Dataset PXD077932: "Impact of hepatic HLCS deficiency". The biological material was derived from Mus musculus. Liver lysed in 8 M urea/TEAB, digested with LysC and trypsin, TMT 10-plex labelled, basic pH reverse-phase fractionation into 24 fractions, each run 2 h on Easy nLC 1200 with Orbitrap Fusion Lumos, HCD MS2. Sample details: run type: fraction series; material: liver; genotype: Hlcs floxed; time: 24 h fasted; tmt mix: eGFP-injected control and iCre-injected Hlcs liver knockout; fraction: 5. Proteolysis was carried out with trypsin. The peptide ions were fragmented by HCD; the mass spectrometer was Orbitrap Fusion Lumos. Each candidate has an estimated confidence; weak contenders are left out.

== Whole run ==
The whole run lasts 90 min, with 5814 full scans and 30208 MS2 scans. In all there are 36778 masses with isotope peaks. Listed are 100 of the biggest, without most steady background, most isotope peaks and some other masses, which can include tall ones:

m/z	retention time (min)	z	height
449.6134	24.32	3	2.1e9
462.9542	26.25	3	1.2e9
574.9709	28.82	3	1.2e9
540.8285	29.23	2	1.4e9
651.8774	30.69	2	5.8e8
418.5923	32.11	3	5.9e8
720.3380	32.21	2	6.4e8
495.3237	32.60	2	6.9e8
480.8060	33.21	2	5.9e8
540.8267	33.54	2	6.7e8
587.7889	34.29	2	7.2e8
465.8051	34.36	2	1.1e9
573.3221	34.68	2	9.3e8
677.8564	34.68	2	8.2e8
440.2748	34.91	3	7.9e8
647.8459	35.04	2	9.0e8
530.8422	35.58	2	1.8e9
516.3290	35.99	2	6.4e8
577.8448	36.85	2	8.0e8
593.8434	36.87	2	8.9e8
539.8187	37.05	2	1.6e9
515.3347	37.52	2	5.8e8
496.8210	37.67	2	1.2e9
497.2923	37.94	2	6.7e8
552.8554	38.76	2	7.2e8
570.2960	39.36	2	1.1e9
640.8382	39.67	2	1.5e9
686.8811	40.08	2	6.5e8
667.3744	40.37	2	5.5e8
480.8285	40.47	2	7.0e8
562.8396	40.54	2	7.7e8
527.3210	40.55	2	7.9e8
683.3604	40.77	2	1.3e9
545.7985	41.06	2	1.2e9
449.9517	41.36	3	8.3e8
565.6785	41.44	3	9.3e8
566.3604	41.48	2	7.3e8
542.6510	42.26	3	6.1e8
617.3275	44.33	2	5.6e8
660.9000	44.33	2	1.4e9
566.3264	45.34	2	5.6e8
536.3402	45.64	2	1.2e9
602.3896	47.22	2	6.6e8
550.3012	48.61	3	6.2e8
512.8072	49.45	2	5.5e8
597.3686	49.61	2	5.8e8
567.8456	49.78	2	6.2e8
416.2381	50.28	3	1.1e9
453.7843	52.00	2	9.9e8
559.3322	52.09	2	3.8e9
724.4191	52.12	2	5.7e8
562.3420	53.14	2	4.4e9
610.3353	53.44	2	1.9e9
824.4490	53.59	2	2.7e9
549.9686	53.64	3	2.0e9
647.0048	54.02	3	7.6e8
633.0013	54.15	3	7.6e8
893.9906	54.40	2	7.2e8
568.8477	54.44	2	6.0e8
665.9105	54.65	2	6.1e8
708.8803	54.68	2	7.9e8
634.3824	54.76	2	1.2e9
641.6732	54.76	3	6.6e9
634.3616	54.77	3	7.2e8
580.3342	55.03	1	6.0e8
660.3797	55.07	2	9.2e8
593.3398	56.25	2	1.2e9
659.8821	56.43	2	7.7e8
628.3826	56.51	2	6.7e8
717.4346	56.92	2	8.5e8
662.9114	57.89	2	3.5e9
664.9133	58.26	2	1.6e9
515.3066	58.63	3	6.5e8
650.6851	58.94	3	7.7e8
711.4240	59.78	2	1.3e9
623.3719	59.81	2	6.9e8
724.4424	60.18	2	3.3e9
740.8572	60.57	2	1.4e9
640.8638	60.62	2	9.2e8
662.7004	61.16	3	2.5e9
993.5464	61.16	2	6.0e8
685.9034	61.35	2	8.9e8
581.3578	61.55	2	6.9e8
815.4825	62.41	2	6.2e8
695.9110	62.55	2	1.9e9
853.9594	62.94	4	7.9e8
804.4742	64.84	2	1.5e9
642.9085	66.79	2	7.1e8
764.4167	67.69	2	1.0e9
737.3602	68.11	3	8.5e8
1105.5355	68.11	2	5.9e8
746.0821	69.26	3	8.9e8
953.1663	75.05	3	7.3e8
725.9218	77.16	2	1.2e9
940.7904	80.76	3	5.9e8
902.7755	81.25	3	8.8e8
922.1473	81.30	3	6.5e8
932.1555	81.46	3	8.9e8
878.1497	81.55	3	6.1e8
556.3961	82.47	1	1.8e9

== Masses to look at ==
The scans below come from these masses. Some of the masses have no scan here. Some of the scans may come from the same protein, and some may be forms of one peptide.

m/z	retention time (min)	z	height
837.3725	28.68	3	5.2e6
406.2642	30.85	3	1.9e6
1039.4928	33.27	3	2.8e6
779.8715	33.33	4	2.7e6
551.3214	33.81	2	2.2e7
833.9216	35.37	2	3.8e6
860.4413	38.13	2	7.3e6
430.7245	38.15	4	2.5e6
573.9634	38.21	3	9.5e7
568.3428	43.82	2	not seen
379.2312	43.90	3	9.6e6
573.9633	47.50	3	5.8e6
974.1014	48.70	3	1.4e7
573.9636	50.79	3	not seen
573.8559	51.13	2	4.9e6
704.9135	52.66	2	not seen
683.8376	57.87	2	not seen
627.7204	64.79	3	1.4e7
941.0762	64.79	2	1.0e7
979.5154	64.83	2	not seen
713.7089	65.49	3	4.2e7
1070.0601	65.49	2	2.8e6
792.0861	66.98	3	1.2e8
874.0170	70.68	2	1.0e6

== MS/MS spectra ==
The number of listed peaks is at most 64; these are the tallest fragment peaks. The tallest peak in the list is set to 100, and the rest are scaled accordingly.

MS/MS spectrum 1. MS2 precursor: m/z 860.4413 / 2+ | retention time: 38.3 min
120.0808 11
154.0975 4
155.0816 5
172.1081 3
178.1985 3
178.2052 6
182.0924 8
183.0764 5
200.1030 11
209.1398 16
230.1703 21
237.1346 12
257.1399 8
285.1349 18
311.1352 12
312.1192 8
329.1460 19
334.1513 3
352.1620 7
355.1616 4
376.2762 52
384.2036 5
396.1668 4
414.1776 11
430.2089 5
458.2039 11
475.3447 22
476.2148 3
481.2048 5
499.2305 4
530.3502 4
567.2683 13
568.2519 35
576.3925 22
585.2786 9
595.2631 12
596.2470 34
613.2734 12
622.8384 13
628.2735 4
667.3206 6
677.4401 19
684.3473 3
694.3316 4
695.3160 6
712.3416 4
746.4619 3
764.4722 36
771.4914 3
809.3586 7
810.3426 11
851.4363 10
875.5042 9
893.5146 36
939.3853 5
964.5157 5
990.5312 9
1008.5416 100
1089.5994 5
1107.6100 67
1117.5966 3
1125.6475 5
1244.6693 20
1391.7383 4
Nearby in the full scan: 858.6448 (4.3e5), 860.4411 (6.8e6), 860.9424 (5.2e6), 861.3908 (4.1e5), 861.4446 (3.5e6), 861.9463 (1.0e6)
Identified fragments:
ion	m/z
y1 +K[TMT6plex]	376.28
y2 +V	475.34
y3 +T	576.39
y4 +T	677.44
y5 +S	764.47
y6 +E	893.51
y7 +D	1008.54
y8 +V	1107.61
y9 +H	1244.67
y9++	622.84
y10 +F	1391.74
b2 +QA	200.10
b3 +E	329.15
b4 +F	476.21
b5 +H	613.27
b6 +V	712.34
y5-H2O	746.46
y6-H2O	875.50
y7-H2O	990.53
y8-H2O	1089.60
b2-H2O	182.09
b2-NH3	183.08
b3-H2O	311.14
b3-NH3	312.12
b4-H2O	458.20
b5-H2O	595.26
b5-NH3	596.25
b6-H2O	694.33
b6-NH3	695.32
b7-H2O	809.36
b7-NH3	810.34
b8-NH3	939.39
a2	172.11
a5	585.28
a6	684.35
prec-H2O++	851.44
HV-CO internal	209.14
HV internal	237.13
FH-CO internal	257.14
FH internal	285.13
HVD internal	352.16
FHV internal	384.20
EFH-H2O internal	396.17
EFH internal	414.18
HVDE internal	481.20
FHVD internal	499.23
imm. F	120.08
cleaved tag	230.17
Likeliest peptide: QAEFHVDESTTVK[TMT6plex]
Estimated confidence: 99%
From: Alpha-1-antitrypsin 1-5 (Serpina1e, Q00898)

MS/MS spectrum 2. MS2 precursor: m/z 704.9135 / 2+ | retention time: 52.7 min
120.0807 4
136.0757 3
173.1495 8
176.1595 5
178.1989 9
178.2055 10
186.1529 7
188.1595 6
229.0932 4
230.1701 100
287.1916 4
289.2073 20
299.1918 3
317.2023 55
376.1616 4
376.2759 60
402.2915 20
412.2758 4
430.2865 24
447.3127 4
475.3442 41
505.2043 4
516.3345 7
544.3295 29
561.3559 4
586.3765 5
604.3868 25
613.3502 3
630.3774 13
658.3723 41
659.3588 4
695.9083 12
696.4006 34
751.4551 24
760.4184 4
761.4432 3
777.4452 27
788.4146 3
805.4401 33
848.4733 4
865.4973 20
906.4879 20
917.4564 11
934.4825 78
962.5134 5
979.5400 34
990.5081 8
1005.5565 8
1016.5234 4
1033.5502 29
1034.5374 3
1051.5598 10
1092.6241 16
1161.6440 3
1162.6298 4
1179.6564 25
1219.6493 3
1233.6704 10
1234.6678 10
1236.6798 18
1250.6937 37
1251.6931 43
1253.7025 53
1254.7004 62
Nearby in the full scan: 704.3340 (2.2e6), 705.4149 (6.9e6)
Identified fragments:
ion	m/z
y1 +K[TMT6plex]	376.28
y2 +V	475.34
y3 +E	604.39
y4 +F	751.46
y5 +N	865.50
y6 +N	979.54
y7 +I	1092.62
b1 +[TMT6plex]-S	317.20
b2 +I	430.29
b3 +N	544.33
b4 +N	658.37
b5 +F	805.44
b6 +E	934.48
b7 +V	1033.55
y3-H2O	586.38
y5-NH3	848.47
y6-NH3	962.51
b2-H2O	412.28
b5-NH3	788.41
b6-NH3	917.46
b7-NH3	1016.52
a1	289.21
a2	402.29
a3	516.33
a4	630.38
a5	777.45
a6	906.49
a7	1005.56
prec-H2O++	695.91
prec-NH3++	696.40
NN internal	229.09
NNF internal	376.16
NNFE internal	505.20
imm. F	120.08
cleaved tag	230.17
Likeliest peptide: [TMT6plex]-SINNFEVK[TMT6plex]
Estimated confidence: 99%
From: Caspase-3 (Casp3, P70677)

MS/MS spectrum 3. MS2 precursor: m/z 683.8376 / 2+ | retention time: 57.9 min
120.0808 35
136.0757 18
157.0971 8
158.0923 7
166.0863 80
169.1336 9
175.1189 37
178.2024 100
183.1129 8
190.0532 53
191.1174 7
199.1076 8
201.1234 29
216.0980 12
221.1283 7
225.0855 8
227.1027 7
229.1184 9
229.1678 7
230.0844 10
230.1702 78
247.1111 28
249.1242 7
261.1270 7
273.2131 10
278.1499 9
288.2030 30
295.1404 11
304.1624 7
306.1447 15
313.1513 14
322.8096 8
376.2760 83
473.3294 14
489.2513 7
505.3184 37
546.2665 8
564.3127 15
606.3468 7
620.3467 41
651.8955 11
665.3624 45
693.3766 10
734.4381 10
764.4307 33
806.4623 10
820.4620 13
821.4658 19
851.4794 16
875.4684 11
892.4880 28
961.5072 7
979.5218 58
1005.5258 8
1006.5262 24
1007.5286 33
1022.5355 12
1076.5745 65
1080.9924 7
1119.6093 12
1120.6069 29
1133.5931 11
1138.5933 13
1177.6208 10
Identified fragments:
ion	m/z
y1 +R	175.12
y2 +I	288.20
y4 +FE	564.31
y5 +T	665.36
y6 +V	764.43
y7 +Q	892.49
y8 +S	979.52
y9 +P	1076.57
y10 +T	1177.62
b1 +[Acetyl]-M[Oxidation]	190.05
y1-NH3	158.09
y7-NH3	875.47
y8-H2O	961.51
b2-CH4SO	227.10
PSQ-H2O internal	295.14
PSQ internal	313.15
imm. F	120.08
Likeliest peptide: [Acetyl]-M[Oxidation]TPSQVTFEIR
Estimated confidence: 99%
From: Glycerophosphocholine phosphodiesterase GPCPD1 (Gpcpd1, Q8C0L9)

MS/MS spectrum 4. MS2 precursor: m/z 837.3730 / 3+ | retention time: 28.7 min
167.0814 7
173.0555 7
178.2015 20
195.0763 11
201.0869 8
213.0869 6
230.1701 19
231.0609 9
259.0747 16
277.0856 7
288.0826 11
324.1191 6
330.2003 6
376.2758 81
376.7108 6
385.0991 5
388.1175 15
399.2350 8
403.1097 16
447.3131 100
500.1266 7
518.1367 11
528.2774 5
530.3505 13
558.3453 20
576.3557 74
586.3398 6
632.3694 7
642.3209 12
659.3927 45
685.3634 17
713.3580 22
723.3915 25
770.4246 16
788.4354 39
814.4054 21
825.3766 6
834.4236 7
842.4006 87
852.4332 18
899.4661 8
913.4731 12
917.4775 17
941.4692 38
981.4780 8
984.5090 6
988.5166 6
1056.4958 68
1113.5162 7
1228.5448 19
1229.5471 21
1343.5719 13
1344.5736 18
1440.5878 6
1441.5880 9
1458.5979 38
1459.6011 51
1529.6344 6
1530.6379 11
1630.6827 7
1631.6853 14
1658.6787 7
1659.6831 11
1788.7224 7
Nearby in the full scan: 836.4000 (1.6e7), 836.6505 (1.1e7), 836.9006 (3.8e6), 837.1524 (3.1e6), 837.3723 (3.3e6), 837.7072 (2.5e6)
Identified fragments:
ion	m/z
y1 +K[TMT6plex]	376.28
y2 +A	447.31
y3 +E	576.36
y4 +M[Oxidation]	723.39
y5 +E	852.43
y6 +E	981.48
b3 +LER	399.24
b4 +E	528.28
b5 +N	642.32
b6 +A	713.36
b7 +E	842.40
b8 +V	941.47
b9 +D	1056.50
b10 +G	1113.52
b11 +D	1228.54
b12 +D	1343.57
b13 +D	1458.60
b14 +A	1529.63
b15 +E	1658.68
y3-H2O	558.35
y4-CH4SO	659.39
y5-CH4SO	788.44
y5-H2O	834.42
y6-CH4SO	917.48
y7-CH4SO	988.52
b7-NH3	825.38
b13-H2O	1440.59
a6	685.36
a7	814.41
a8	913.47
a15	1630.68
DG internal	173.06
AE internal	201.09
DD internal	231.06
EM[Oxidation]-H2O internal	259.07
EM[Oxidation] internal	277.09
DGD internal	288.08
DGDD internal	403.11
cleaved tag	230.17
b11 isotope	1229.55
b12 isotope	1344.57
b13-H2O isotope	1441.59
b13 isotope	1459.60
b14 isotope	1530.64
b15 isotope	1659.68
Likeliest peptide: LERENAEVDGDDDAEEM[Oxidation]EAK[TMT6plex]
Estimated confidence: 99%
From: Eukaryotic translation initiation factor 2 subunit 1 (Eif2s1, Q6ZWX6)

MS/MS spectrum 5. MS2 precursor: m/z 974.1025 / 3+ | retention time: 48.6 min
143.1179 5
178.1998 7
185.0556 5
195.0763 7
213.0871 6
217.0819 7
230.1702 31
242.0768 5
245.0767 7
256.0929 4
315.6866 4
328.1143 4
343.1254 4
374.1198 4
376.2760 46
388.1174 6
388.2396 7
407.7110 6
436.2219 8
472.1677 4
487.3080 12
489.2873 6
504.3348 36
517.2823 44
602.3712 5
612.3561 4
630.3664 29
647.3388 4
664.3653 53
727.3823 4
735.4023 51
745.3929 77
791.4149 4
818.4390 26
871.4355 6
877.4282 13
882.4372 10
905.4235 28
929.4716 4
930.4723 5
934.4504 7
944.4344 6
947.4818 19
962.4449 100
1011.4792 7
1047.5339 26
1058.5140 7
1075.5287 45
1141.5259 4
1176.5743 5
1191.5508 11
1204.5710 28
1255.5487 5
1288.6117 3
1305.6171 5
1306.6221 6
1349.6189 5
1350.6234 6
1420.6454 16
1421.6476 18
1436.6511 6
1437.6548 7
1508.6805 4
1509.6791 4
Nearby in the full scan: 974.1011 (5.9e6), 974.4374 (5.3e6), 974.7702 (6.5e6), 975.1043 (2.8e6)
Identified fragments:
ion	m/z
y1 +K[TMT6plex]	376.28
y2 +Q	504.33
y3 +C[Carbamidomethyl]	664.37
y4 +A	735.40
y5 +M[Oxidation]	882.44
y6 +E	1011.48
y8 +DE	1255.55
b2 +[TMT6plex]-GT	388.24
b3 +E	517.28
b4 +L	630.37
b5 +D	745.39
b6 +C[Carbamidomethyl]	905.42
b7 +G	962.44
b8 +I	1075.53
b9 +E	1204.57
b10 +T	1305.62
b11 +D	1420.65
y2-NH3	487.31
y3-NH3	647.34
y5-CH4SO	818.44
y6-CH4SO	947.48
y8-CH4SO	1191.55
y10-CH4SO	1349.62
y11-CH4SO	1436.65
b4-H2O	612.36
b5-H2O	727.38
b7-H2O	944.43
a3	489.29
a4	602.37
a6	877.43
a7	934.45
a8	1047.53
a9	1176.57
TD internal	217.08
DE internal	245.08
DEE internal	374.12
cleaved tag	230.17
b10 isotope	1306.62
y10-CH4SO isotope	1350.62
b11 isotope	1421.65
y11-CH4SO isotope	1437.65
Likeliest peptide: [TMT6plex]-GTELDC[Carbamidomethyl]GIETDSGTDEEM[Oxidation]AC[Carbamidomethyl]QK[TMT6plex]
Estimated confidence: 99%
From: Caspase-3 (Casp3, P70677)

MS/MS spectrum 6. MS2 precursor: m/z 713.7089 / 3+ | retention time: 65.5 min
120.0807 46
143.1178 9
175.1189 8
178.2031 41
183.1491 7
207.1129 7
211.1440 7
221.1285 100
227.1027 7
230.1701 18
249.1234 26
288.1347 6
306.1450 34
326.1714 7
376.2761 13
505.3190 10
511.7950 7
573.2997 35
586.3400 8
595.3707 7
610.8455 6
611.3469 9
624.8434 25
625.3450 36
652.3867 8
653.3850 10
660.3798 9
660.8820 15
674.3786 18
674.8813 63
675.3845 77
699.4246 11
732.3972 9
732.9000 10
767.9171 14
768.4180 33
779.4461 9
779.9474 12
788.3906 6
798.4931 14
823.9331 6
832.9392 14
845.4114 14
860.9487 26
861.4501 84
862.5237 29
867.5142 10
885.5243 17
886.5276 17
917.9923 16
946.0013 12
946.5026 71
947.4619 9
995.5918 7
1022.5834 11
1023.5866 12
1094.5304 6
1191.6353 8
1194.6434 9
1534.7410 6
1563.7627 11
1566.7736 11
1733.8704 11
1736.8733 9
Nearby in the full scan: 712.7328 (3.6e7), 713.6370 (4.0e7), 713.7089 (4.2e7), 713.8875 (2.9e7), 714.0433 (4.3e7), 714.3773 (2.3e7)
Identified fragments:
ion	m/z
y1 +K[TMT6plex]	376.28
y2 +E	505.32
y3 +F	652.39
y5 +PL	862.52
y9++	674.88
y10++ +D	732.40
y11++ +A	767.92
y13++ +GE	860.95
y15++ +GL	946.00
b2 +TF	249.12
b3 +G	306.15
b3-H2O	288.13
a2	221.13
imm. F	120.08
cleaved tag	230.17
y9++ isotope	675.38
y10++ isotope	732.90
Likeliest peptide: TFGLGEADC[Carbamidomethyl]GLRPLFEK[TMT6plex]
Estimated confidence: 99%
From: Prothrombin (F2, P19221)

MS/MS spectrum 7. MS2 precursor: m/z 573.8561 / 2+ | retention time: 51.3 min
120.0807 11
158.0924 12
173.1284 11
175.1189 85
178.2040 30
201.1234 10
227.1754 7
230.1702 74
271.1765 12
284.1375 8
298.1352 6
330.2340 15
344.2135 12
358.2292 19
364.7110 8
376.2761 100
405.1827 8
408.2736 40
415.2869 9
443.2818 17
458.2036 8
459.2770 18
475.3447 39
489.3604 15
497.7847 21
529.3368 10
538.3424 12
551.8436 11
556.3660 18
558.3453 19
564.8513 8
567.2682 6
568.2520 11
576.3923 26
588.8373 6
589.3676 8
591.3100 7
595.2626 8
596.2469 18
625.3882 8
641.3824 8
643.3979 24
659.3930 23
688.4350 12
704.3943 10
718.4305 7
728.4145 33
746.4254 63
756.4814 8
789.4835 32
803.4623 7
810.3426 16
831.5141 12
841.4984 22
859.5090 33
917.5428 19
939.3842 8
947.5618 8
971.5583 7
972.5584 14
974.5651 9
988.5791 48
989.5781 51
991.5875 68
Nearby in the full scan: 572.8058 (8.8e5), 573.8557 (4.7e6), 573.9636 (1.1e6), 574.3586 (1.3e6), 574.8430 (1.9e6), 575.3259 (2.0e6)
Identified fragments:
ion	m/z
y1 +R	175.12
y5	589.37
y6 +V	688.44
y7 +T	789.48
b1 +[TMT6plex]-Q	358.23
b2 +T	459.28
b3 +V	558.35
b4 +T	659.39
b5 +S	746.43
b6 +L	859.51
y1-NH3	158.09
y2-NH3	271.18
b4-H2O	641.38
b5-H2O	728.41
b6-H2O	841.50
a1	330.23
a5	718.43
a6	831.51
prec-H2O++	564.85
cleaved tag	230.17
Likeliest peptide: [TMT6plex]-QTVTSLLR
Estimated confidence: 99%
From: Prothrombin (F2, P19221)

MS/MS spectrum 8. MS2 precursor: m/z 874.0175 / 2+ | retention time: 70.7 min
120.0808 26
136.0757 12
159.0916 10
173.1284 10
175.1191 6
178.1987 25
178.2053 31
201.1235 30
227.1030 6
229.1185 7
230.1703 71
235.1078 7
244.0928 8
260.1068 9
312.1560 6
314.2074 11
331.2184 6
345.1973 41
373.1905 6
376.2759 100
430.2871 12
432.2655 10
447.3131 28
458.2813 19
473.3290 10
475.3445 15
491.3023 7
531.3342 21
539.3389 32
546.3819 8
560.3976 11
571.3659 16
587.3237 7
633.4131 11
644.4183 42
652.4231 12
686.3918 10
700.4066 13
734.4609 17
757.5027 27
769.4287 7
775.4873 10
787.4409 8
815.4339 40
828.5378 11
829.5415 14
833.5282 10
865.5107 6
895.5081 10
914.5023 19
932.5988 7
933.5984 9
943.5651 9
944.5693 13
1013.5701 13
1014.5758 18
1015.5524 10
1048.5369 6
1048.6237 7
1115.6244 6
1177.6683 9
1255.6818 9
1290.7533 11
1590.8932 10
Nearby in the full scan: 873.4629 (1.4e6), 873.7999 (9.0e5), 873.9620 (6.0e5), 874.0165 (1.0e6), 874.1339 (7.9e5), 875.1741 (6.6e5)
Identified fragments:
ion	m/z
y1 +K[TMT6plex]	376.28
y2 +V	475.34
y3 +A	546.38
y4 +S	633.41
y5 +T	734.46
y6 +V	833.53
y7 +V	932.60
b1 +[TMT6plex]-D	345.20
b2 +I	458.28
b3 +L	571.37
b4 +E	700.41
b5 +D	815.43
b6 +V	914.50
b7 +V	1013.57
a2	430.29
a5	787.44
prec-NH3++	865.51
cleaved tag	230.17
Likeliest peptide: [TMT6plex]-DILEDVVTSAVK[TMT6plex]
Estimated confidence: 99%
From: Brefeldin A-inhibited guanine nucleotide-exchange protein 2 (Arfgef2, A2A5R2)
Another precursor seems to contribute: [TMT6plex]-TTVLLADM[Oxidation]NDFGTVNEIYK[TMT6plex] [z=3] - b2 432.27, b3 531.33, y2 539.34, b4 644.42, y3 652.42, b5 757.50, b6 828.54, y5 895.51, b7 943.57

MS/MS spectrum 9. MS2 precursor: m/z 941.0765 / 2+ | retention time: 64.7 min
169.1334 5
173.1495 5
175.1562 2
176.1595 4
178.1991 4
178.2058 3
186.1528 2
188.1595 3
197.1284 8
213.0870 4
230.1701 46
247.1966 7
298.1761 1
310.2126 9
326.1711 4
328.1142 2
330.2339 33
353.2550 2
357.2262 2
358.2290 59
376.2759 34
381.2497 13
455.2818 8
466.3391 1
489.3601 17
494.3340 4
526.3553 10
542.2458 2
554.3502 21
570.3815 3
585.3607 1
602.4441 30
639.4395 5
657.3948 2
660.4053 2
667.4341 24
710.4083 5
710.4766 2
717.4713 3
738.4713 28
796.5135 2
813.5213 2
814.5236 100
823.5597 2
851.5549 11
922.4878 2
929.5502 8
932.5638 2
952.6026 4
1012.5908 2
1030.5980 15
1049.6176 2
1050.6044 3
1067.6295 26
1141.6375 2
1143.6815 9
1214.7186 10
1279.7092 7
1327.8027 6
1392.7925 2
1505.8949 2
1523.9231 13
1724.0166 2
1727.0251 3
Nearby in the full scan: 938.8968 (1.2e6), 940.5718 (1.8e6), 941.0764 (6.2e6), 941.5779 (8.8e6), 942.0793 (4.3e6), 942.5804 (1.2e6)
Identified fragments:
ion	m/z
y1 +K[TMT6plex]	376.28
y2 +I	489.36
y3 +I	602.44
y4 +D	717.47
y5 +P	814.52
y6 +D	929.55
y7 +T	1030.60
y8 +I	1143.68
y9 +A	1214.72
y10 +L	1327.80
y12 +PV	1523.92
b1 +[TMT6plex]-Q	358.23
b2 +P	455.28
b3 +V	554.35
b4 +L	667.43
b5 +A	738.47
b6 +I	851.55
b7 +T	952.60
b8 +D	1067.63
b10 +PD	1279.71
b11 +I	1392.79
y5-H2O	796.51
y7-H2O	1012.59
b8-H2O	1049.62
b8-NH3	1050.60
a1	330.23
a3	526.36
a4	639.44
a5	710.48
a6	823.56
prec-NH3++	932.56
PV-CO internal	169.13
PV internal	197.13
DP internal	213.09
PVL internal	310.21
PDI internal	326.17
DPD internal	328.11
PVLA internal	381.25
PVLAI internal	494.33
cleaved tag	230.17
Likeliest peptide: [TMT6plex]-QPVLAITDPDIIK[TMT6plex]
Estimated confidence: 99%
From: Cytochrome P450 3A13 (Cyp3a13, Q64464)

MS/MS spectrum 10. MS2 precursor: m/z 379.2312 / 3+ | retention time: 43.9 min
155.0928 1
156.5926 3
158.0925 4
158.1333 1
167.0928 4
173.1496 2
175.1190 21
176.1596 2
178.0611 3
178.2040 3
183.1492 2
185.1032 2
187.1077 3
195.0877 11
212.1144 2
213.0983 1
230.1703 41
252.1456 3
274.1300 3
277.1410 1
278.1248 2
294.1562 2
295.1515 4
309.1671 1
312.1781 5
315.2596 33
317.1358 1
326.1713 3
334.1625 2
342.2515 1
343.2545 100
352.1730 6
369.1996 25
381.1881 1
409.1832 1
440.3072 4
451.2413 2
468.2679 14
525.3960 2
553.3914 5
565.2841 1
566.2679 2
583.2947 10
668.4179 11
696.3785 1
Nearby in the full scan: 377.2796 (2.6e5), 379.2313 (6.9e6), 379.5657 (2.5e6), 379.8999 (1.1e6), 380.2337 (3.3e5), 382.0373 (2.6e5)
Identified fragments:
ion	m/z
y1 +R	175.12
y2 +H	312.18
y2++	156.59
y3 +G	369.20
y3++	185.10
y4 +V	468.27
y5 +D	583.29
y6 +L	696.38
b1 +[TMT6plex]-I	343.25
b2 +P	440.31
b3 +L	553.39
b4 +D	668.42
y1-NH3	158.09
y2-NH3	295.15
y3-NH3	352.17
y4-NH3	451.24
y5-H2O	565.28
y5-NH3	566.27
a1	315.26
a3	525.40
GH-CO internal	167.09
GH internal	195.09
VGH internal	294.16
PLD internal	326.17
DVGH internal	409.18
cleaved tag	230.17
Likeliest peptide: [TMT6plex]-IPLDVGHR
Estimated confidence: 99%
From: Glycerophosphocholine phosphodiesterase GPCPD1 (Gpcpd1, Q8C0L9)

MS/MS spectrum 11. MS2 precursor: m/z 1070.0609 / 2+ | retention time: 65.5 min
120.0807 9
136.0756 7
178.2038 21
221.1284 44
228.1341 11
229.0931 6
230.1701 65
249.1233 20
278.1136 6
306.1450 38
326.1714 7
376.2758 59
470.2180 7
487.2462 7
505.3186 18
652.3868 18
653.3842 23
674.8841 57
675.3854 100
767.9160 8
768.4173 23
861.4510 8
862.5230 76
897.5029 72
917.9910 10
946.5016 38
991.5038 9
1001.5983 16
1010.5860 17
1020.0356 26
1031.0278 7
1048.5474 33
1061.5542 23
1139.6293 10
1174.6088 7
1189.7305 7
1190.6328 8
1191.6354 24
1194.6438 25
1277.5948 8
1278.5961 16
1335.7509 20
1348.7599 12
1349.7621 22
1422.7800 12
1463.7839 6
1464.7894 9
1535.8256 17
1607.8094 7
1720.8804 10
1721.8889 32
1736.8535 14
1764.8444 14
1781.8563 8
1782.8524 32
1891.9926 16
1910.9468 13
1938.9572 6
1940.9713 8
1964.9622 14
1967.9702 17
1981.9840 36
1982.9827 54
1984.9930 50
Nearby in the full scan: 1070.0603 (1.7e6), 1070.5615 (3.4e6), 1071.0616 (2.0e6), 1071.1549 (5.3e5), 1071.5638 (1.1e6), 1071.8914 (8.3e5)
Same neutral mass as scan 6, at another charge and at about the same time. Recurring here: scan 6's b2, b3, y1, y2, y3, y5, y9++ and y11++.
Identified fragments:
ion	m/z
y1 +K[TMT6plex]	376.28
y2 +E	505.32
y3 +F	652.39
y5 +PL	862.52
y9	1348.76
y9++	674.88
y10 +D	1463.78
y11++ +A	767.92
y13 +GE	1720.88
b2 +TF	249.12
b3 +G	306.15
b12	1277.59
y6-NH3	1001.60
a2	221.13
prec-NH3++	1061.55
GLG internal	228.13
C[Carbamidomethyl]GLR internal	487.25
imm. F	120.08
cleaved tag	230.17
y10 isotope	1464.79
Likeliest peptide: TFGLGEADC[Carbamidomethyl]GLRPLFEK[TMT6plex]
Estimated confidence: 99%
From: Prothrombin (F2, P19221)

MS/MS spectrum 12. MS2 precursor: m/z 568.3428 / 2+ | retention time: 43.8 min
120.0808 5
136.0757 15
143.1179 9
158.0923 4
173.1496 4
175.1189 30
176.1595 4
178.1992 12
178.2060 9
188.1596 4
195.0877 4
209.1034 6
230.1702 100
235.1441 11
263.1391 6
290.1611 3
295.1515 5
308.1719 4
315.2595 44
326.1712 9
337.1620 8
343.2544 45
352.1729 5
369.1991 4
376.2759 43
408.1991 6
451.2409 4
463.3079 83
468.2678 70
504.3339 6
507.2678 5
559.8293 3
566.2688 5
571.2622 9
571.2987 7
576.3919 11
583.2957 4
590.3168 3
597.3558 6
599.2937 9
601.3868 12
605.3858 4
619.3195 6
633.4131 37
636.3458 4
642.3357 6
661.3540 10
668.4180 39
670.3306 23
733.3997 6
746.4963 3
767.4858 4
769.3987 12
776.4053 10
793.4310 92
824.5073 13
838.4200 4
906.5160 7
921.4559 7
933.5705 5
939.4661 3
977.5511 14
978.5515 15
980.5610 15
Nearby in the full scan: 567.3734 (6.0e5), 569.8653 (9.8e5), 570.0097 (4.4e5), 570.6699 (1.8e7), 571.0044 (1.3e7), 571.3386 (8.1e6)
The same neutral mass as scan 10, in a different charge state and at about the same time. The peaks in common include scan 10's b1, b4, y1, y3, y4 and y5.
Identified fragments:
ion	m/z
y1 +R	175.12
y3 +GH	369.20
y4 +V	468.27
y5 +D	583.30
y7 +PL	793.43
b1 +[TMT6plex]-I	343.25
b4 +PLD	668.42
b5 +V	767.49
b6 +G	824.51
y1-NH3	158.09
y2-NH3	295.15
y3-NH3	352.17
y4-NH3	451.24
y5-NH3	566.27
y7-NH3	776.41
a1	315.26
prec-NH3++	559.83
PLD internal	326.17
PLDVGH internal	619.32
cleaved tag	230.17
Likeliest peptide: [TMT6plex]-IPLDVGHR
Estimated confidence: 99%
From: Glycerophosphocholine phosphodiesterase GPCPD1 (Gpcpd1, Q8C0L9)

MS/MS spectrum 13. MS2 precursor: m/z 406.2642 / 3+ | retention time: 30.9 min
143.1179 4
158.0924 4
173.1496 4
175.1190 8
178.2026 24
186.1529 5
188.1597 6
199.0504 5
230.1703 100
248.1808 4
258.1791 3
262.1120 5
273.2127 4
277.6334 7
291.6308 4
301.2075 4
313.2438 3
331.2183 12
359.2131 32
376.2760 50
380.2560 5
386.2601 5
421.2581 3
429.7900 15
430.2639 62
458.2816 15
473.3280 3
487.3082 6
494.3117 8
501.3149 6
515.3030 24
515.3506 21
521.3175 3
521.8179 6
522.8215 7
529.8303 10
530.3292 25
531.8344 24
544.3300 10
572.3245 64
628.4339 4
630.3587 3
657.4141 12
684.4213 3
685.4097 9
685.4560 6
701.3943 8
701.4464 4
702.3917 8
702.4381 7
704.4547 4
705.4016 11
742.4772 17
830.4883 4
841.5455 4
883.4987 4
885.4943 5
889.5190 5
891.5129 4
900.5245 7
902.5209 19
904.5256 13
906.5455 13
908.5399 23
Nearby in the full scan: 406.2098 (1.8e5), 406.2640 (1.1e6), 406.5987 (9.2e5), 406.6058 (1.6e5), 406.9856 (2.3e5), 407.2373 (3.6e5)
Identified fragments:
ion	m/z
y1 +K[TMT6plex]	376.28
y5++	380.26
y6++ +V	429.79
b1 +[TMT6plex]-E	359.21
b2 +V	458.28
b3 +G	515.30
b4 +G	572.32
b5 +L	685.41
b6++ +R	421.26
y2-NH3	515.35
y2-NH3++	258.18
y3-NH3	628.43
y4-NH3	685.46
y5-NH3	742.48
y6-NH3	841.55
a1	331.22
a3	487.31
a4	544.33
a5	657.41
cleaved tag	230.17
Likeliest peptide: [TMT6plex]-EVGGLRK[TMT6plex]
Estimated confidence: 99%
From: Zinc transporter SLC39A7 (Slc39a7, Q31125)

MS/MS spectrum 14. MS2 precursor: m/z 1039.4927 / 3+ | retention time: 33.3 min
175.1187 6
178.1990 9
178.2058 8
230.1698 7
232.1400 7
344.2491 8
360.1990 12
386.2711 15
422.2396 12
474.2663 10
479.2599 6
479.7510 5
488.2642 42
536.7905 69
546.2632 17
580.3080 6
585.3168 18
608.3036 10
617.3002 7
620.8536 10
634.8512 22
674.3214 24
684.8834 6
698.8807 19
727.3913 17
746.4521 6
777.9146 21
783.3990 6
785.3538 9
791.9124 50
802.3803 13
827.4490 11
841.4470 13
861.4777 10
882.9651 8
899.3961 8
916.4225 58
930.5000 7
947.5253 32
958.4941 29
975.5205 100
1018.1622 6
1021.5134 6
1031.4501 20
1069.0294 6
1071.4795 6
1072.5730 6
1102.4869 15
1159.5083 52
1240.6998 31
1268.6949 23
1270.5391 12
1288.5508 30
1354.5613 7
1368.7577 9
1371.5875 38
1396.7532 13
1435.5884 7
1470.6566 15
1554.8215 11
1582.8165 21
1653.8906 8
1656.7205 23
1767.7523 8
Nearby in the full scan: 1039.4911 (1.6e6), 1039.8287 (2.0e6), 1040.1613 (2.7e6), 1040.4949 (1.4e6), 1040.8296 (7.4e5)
Identified fragments:
ion	m/z
y1 +R	175.12
y2 +G	232.14
y3 +Q	360.20
y5 +GE	546.26
y6 +A	617.30
y7 +G	674.32
y8 +Q	802.38
y9 +N	916.42
y10 +D	1031.45
y11 +A	1102.49
y12 +G	1159.51
y13 +E	1288.55
y14 +M[Oxidation]	1435.59
y21++	1071.48
b1 +[TMT6plex]-R	386.27
b5	861.48
b6 +N	975.52
b6++	488.26
b7 +P	1072.57
b7++	536.79
b8++ +P	585.32
b9 +V	1268.69
b9++	634.85
b10 +Q	1396.75
b10++	698.88
b11++ +G	727.39
b12 +E	1582.82
b12++	791.91
b13++ +V	841.45
y8-NH3	785.35
y9-NH3	899.40
y13-H2O	1270.54
y14-CH4SO	1371.59
y15-CH4SO	1470.66
y17-CH4SO	1656.72
b5-H2O++	422.24
b6-NH3	958.49
b6-H2O++	479.26
b6-NH3++	479.75
b12-NH3++	783.40
a6	947.53
a9	1240.70
a10	1368.76
a12	1554.82
prec-CH4SO+++	1018.16
PPVQGE internal	608.30
cleaved tag	230.17
Likeliest peptide: [TMT6plex]-RPQYSNPPVQGEVM[Oxidation]EGADNQGAGEQGR
Estimated confidence: 99%
From: Y-box-binding protein 1 (Ybx1, P62960)

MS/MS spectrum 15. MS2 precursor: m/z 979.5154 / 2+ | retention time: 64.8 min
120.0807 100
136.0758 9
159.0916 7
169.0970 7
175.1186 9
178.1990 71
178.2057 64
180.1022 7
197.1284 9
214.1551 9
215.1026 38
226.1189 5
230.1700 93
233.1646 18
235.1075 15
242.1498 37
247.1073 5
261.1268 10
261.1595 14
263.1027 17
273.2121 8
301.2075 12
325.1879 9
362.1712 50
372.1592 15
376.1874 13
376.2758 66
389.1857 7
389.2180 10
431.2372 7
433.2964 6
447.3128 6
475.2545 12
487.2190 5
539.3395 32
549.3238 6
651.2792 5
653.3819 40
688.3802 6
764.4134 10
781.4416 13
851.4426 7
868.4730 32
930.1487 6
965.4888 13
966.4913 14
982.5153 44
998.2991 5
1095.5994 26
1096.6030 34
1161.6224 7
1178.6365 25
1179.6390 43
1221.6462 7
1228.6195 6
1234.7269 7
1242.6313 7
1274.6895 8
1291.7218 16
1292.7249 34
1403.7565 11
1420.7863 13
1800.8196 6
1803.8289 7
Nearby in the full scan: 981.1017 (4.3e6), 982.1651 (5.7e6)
Identified fragments:
ion	m/z
y1 +K[TMT6plex]	376.28
y2 +Y	539.34
y3 +N	653.38
y4 +Q	781.44
y5 +S	868.47
y6 +N	982.52
y7 +I	1095.60
y8 +M[Oxidation]	1242.63
b2 +VD	215.10
b3 +F	362.17
b4 +L	475.25
y4-NH3	764.41
y5-NH3	851.44
y6-NH3	965.49
y8-CH4SO	1178.64
y9-CH4SO	1291.72
DFL internal	376.19
QLM[Oxidation] internal	389.19
FLQ internal	389.22
imm. F	120.08
imm. Y	136.08
cleaved tag	230.17
y6-NH3 isotope	966.49
y7 isotope	1096.60
Likeliest peptide: VDFLQLM[Oxidation]INSQNYK[TMT6plex]
Estimated confidence: 99%
From: Cytochrome P450 3A13 (Cyp3a13, Q64464)

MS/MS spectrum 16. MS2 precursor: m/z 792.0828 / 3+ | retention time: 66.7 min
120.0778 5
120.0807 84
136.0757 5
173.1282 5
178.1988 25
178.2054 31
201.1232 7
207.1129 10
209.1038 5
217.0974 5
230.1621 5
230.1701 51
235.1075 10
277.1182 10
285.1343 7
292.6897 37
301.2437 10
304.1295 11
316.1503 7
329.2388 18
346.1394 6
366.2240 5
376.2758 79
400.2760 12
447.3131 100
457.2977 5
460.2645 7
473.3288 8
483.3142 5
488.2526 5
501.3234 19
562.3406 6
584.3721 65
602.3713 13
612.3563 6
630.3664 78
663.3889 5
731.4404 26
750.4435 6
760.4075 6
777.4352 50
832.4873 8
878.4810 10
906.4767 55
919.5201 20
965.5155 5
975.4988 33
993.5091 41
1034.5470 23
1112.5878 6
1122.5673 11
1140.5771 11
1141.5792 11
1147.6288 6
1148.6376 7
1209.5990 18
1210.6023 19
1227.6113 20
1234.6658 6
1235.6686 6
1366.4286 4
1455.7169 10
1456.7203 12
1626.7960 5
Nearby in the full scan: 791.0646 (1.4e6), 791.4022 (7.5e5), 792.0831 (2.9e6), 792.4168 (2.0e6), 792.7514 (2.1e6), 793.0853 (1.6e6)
Identified fragments:
ion	m/z
y1 +K[TMT6plex]	376.28
y2 +A	447.31
y3 +H	584.37
y3++	292.69
y4 +F	731.44
y4++	366.22
y5 +T	832.49
y6 +S	919.52
y6++	460.26
y7 +D	1034.55
y8 +L	1147.63
y9 +S	1234.67
b1 +[TMT6plex]-V	329.24
b2 +A	400.28
b3 +T	501.32
b4 +E	630.37
b5 +F	777.44
b6 +E	906.48
b7 +S	993.51
b8 +F	1140.58
b9 +S	1227.61
b11 +LD	1455.72
b3-H2O	483.31
b4-H2O	612.36
b7-H2O	975.50
b8-H2O	1122.57
b9-H2O	1209.60
a1	301.24
a3	473.33
a4	602.37
a6	878.48
a7	965.52
a8	1112.59
SL-CO internal	173.13
SL internal	201.12
SF-CO internal	207.11
HA internal	209.10
SF-H2O internal	217.10
SF internal	235.11
EF internal	277.12
FH internal	285.13
SLD internal	316.15
imm. F	120.08
cleaved tag	230.17
b8 isotope	1141.58
y8 isotope	1148.64
b9-H2O isotope	1210.60
y9 isotope	1235.67
b11 isotope	1456.72
Likeliest peptide: [TMT6plex]-VATEFESFSLDSTFHAK[TMT6plex]
Estimated confidence: 99%
From: Caspase-3 (Casp3, P70677)

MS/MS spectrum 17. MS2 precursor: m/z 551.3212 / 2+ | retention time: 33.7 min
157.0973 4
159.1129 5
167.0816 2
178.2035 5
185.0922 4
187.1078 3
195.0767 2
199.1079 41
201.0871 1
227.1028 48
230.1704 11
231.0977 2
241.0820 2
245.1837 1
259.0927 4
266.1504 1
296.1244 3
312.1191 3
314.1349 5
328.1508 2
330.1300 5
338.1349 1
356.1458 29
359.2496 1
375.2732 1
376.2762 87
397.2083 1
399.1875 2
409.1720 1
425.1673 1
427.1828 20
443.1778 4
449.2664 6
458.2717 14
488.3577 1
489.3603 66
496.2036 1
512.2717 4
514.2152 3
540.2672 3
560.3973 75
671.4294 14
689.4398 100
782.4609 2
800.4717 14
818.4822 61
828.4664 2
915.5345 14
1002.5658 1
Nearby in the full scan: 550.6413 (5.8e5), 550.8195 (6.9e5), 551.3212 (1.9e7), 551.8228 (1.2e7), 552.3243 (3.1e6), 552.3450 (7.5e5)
Identified fragments:
ion	m/z
y1 +K[TMT6plex]	376.28
y2 +I	489.36
y3 +A	560.40
y4 +E	689.44
y5 +E	818.48
y6 +P	915.53
y6++	458.27
y7 +S	1002.57
b2 +VS	187.11
y1-NH3	359.25
y4-H2O	671.43
y5-H2O	800.47
y6-H2O++	449.27
b3-H2O	266.15
a2	159.11
SP-CO internal	157.10
SP-H2O internal	167.08
SP internal	185.09
PE-CO internal	199.11
EA internal	201.09
PE internal	227.10
EE-CO internal	231.10
EE-H2O internal	241.08
EE internal	259.09
SPE-H2O internal	296.12
EEA-H2O internal	312.12
SPE internal	314.13
EEA internal	330.13
PEE-H2O internal	338.13
PEE internal	356.15
PEEA internal	427.18
SPEE internal	443.18
PEEAI internal	540.27
cleaved tag	230.17
Likeliest peptide: VSPEEAIK[TMT6plex]
Estimated confidence: 99%
From: Eukaryotic translation initiation factor 2 subunit 1 (Eif2s1, Q6ZWX6)

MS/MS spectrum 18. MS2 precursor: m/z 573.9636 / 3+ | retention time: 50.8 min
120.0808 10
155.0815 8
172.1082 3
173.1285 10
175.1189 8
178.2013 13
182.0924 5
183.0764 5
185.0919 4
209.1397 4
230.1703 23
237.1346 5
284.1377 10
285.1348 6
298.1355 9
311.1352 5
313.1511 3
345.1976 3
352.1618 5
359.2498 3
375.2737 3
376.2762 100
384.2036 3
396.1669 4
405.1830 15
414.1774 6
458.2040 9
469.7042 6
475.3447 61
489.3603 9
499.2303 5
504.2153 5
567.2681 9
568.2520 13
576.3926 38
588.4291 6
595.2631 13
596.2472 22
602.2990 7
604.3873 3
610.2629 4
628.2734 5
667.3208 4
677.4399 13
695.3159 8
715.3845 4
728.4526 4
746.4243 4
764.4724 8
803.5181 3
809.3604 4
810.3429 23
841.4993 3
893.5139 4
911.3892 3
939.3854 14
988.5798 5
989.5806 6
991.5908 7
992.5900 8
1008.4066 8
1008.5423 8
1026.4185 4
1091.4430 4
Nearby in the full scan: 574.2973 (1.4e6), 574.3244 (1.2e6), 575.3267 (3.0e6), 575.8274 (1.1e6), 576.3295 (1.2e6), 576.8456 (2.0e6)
The same neutral mass as scan 1, at another charge, but 13 min later. Shared peaks include that scan's y1, y2, y3, y4, y5, y6 and y7.
Identified fragments:
ion	m/z
y1 +K[TMT6plex]	376.28
y2 +V	475.34
y3 +T	576.39
y4 +T	677.44
y5 +S	764.47
y6 +E	893.51
y7 +D	1008.54
y1-NH3	359.25
b2-H2O	182.09
b2-NH3	183.08
b3-H2O	311.14
b4-H2O	458.20
b5-H2O	595.26
b5-NH3	596.25
b5-H2O++	298.14
b6-NH3	695.32
b7-H2O	809.36
b7-NH3	810.34
b7-H2O++	405.18
b8-NH3	939.39
b8-H2O++	469.70
b9-NH3	1026.42
a2	172.11
HV-CO internal	209.14
HV internal	237.13
FH internal	285.13
HVD internal	352.16
FHV internal	384.20
EFH-H2O internal	396.17
EFH internal	414.18
FHVD internal	499.23
imm. F	120.08
cleaved tag	230.17
Likeliest peptide: QAEFHVDESTTVK[TMT6plex]
Estimated confidence: 99%
From: Alpha-1-antitrypsin 1-5 (Serpina1e, Q00898)

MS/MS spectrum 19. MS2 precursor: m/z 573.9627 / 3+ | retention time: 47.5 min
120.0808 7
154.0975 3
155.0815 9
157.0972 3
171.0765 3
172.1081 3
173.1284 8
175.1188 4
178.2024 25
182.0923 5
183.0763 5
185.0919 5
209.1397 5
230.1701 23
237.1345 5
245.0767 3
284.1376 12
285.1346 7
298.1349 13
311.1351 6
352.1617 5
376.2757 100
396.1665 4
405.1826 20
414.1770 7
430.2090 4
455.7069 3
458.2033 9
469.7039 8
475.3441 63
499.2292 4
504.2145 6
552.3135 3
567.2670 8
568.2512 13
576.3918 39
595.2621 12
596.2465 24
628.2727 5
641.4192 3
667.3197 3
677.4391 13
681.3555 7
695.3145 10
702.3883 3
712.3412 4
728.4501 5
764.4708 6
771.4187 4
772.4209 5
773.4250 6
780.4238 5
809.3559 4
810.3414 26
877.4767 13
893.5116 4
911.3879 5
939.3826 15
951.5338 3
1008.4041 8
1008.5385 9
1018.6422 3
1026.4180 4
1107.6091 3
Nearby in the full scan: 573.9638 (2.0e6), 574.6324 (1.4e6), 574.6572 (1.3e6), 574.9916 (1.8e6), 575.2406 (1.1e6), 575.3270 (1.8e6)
Same neutral mass as scan 1, at another charge, but 9 min later. The peaks in common include scan 1's y1, y2, y3, y4, y5, y6, y7 and y8.
Identified fragments:
ion	m/z
y1 +K[TMT6plex]	376.28
y2 +V	475.34
y3 +T	576.39
y4 +T	677.44
y5 +S	764.47
y6 +E	893.51
y7 +D	1008.54
y8 +V	1107.61
b6	712.34
b2-H2O	182.09
b2-NH3	183.08
b3-H2O	311.14
b4-H2O	458.20
b5-H2O	595.26
b5-NH3	596.25
b5-H2O++	298.13
b6-NH3	695.31
b7-H2O	809.36
b7-NH3	810.34
b7-H2O++	405.18
b8-NH3	939.38
b8-H2O++	469.70
b9-NH3	1026.42
a2	172.11
HV-CO internal	209.14
HV internal	237.13
DE internal	245.08
FH internal	285.13
HVD internal	352.16
EFH-H2O internal	396.17
EFH internal	414.18
FHVD internal	499.23
imm. F	120.08
cleaved tag	230.17
Likeliest peptide: QAEFHVDESTTVK[TMT6plex]
Estimated confidence: 99%
From: Alpha-1-antitrypsin 1-5 (Serpina1e, Q00898)

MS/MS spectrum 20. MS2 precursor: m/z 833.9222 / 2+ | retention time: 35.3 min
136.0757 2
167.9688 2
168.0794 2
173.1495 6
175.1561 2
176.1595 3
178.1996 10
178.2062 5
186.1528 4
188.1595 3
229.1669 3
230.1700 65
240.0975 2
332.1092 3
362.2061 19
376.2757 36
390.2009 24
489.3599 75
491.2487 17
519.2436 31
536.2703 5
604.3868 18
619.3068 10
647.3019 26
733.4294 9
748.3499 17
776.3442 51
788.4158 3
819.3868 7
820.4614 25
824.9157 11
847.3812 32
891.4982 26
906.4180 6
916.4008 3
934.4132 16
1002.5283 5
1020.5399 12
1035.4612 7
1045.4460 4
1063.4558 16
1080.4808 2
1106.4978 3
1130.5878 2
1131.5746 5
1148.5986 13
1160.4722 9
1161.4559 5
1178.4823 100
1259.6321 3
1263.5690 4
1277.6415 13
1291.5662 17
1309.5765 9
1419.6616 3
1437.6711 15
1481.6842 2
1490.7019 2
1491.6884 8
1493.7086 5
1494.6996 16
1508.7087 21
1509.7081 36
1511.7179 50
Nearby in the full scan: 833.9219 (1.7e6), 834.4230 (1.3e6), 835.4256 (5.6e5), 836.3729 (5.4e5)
Identified fragments:
ion	m/z
y1 +K[TMT6plex]	376.28
y2 +L	489.36
y3 +D	604.39
y4 +E	733.43
y5 +S	820.46
y6 +A	891.50
y7 +E	1020.54
y8 +Q	1148.60
y9 +E	1277.64
b1 +[TMT6plex]-C[Carbamidomethyl]	390.20
b2 +E	519.24
b3 +Q	647.30
b4 +E	776.34
b5 +A	847.38
b6 +S	934.41
b7 +E	1063.46
b8 +D	1178.48
b9 +L	1291.57
y7-H2O	1002.53
y8-H2O	1130.59
y8-NH3	1131.57
y9-H2O	1259.63
b6-H2O	916.40
b7-H2O	1045.45
b8-H2O	1160.47
b8-NH3	1161.46
a1	362.21
a2	491.25
a3	619.31
a4	748.35
a5	819.39
a6	906.42
a7	1035.46
a9	1263.57
prec-H2O++	824.92
SED internal	332.11
cleaved tag	230.17
Likeliest peptide: [TMT6plex]-C[Carbamidomethyl]EQEASEDLK[TMT6plex]
Estimated confidence: 99%
From: C4b-binding protein (C4bpa, P08607)

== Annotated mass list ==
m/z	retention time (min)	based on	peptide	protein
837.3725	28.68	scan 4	LERENAEVDGDDDAEEM[Oxidation]EAK[TMT6plex]	Eif2s1
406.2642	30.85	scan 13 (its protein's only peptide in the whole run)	[TMT6plex]-EVGGLRK[TMT6plex]	Slc39a7 (rests on one peptide)
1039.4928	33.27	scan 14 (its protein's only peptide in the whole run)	[TMT6plex]-RPQYSNPPVQGEVM[Oxidation]EGADNQGAGEQGR	Ybx1 (rests on one peptide)
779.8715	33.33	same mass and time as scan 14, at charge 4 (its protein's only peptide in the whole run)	[TMT6plex]-RPQYSNPPVQGEVM[Oxidation]EGADNQGAGEQGR	Ybx1 (rests on one peptide)
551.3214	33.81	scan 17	VSPEEAIK[TMT6plex]	Eif2s1
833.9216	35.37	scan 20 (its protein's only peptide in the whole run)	[TMT6plex]-C[Carbamidomethyl]EQEASEDLK[TMT6plex]	C4bpa (rests on one peptide)
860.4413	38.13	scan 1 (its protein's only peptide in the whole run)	QAEFHVDESTTVK[TMT6plex]	Serpina1e (rests on one peptide)
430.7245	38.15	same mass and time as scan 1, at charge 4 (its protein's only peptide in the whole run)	QAEFHVDESTTVK[TMT6plex]	Serpina1e (rests on one peptide)
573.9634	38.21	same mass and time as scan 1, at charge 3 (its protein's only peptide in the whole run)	QAEFHVDESTTVK[TMT6plex]	Serpina1e (rests on one peptide)
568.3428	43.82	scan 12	[TMT6plex]-IPLDVGHR	Gpcpd1
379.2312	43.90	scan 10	[TMT6plex]-IPLDVGHR	Gpcpd1
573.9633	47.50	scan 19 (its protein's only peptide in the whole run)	QAEFHVDESTTVK[TMT6plex]	Serpina1e (rests on one peptide)
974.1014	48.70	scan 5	[TMT6plex]-GTELDC[Carbamidomethyl]GIETDSGTDEEM[Oxidation]AC[Carbamidomethyl]QK[TMT6plex]	Casp3
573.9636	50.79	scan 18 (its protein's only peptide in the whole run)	QAEFHVDESTTVK[TMT6plex]	Serpina1e (rests on one peptide)
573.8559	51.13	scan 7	[TMT6plex]-QTVTSLLR	F2
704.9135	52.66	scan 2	[TMT6plex]-SINNFEVK[TMT6plex]	Casp3
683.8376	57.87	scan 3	[Acetyl]-M[Oxidation]TPSQVTFEIR	Gpcpd1
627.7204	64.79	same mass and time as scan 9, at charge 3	[TMT6plex]-QPVLAITDPDIIK[TMT6plex]	Cyp3a13
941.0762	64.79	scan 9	[TMT6plex]-QPVLAITDPDIIK[TMT6plex]	Cyp3a13
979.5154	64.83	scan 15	VDFLQLM[Oxidation]INSQNYK[TMT6plex]	Cyp3a13
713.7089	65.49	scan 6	TFGLGEADC[Carbamidomethyl]GLRPLFEK[TMT6plex]	F2
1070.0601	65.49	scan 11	TFGLGEADC[Carbamidomethyl]GLRPLFEK[TMT6plex]	F2
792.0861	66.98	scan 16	[TMT6plex]-VATEFESFSLDSTFHAK[TMT6plex]	Casp3
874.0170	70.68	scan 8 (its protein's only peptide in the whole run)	[TMT6plex]-DILEDVVTSAVK[TMT6plex]	Arfgef2 (rests on one peptide)

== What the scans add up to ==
- Scans 2, 5 and 16: 3 peptides of Caspase-3 (Casp3, P70677). These scans cover residues 12-19, 165-186 and 243-259 of its 277 residues.
- Scans 3, 10 and 12: 2 peptides of Glycerophosphocholine phosphodiesterase GPCPD1 (Gpcpd1, Q8C0L9). These scans cover residues 1-11 and 320-327 of its 675 residues.
- Scans 4 and 17: 2 peptides of Eukaryotic translation initiation factor 2 subunit 1 (Eif2s1, Q6ZWX6). These scans cover residues 90-97 and 293-312 of its 315 residues.
- Scans 6, 7 and 11: 2 peptides of Prothrombin (F2, P19221). These scans cover residues 325-341 and 484-491 of its 618 residues.
- Scans 9 and 15: 2 peptides of Cytochrome P450 3A13 (Cyp3a13, Q64464). These scans cover residues 79-91 and 269-282 of its 503 residues.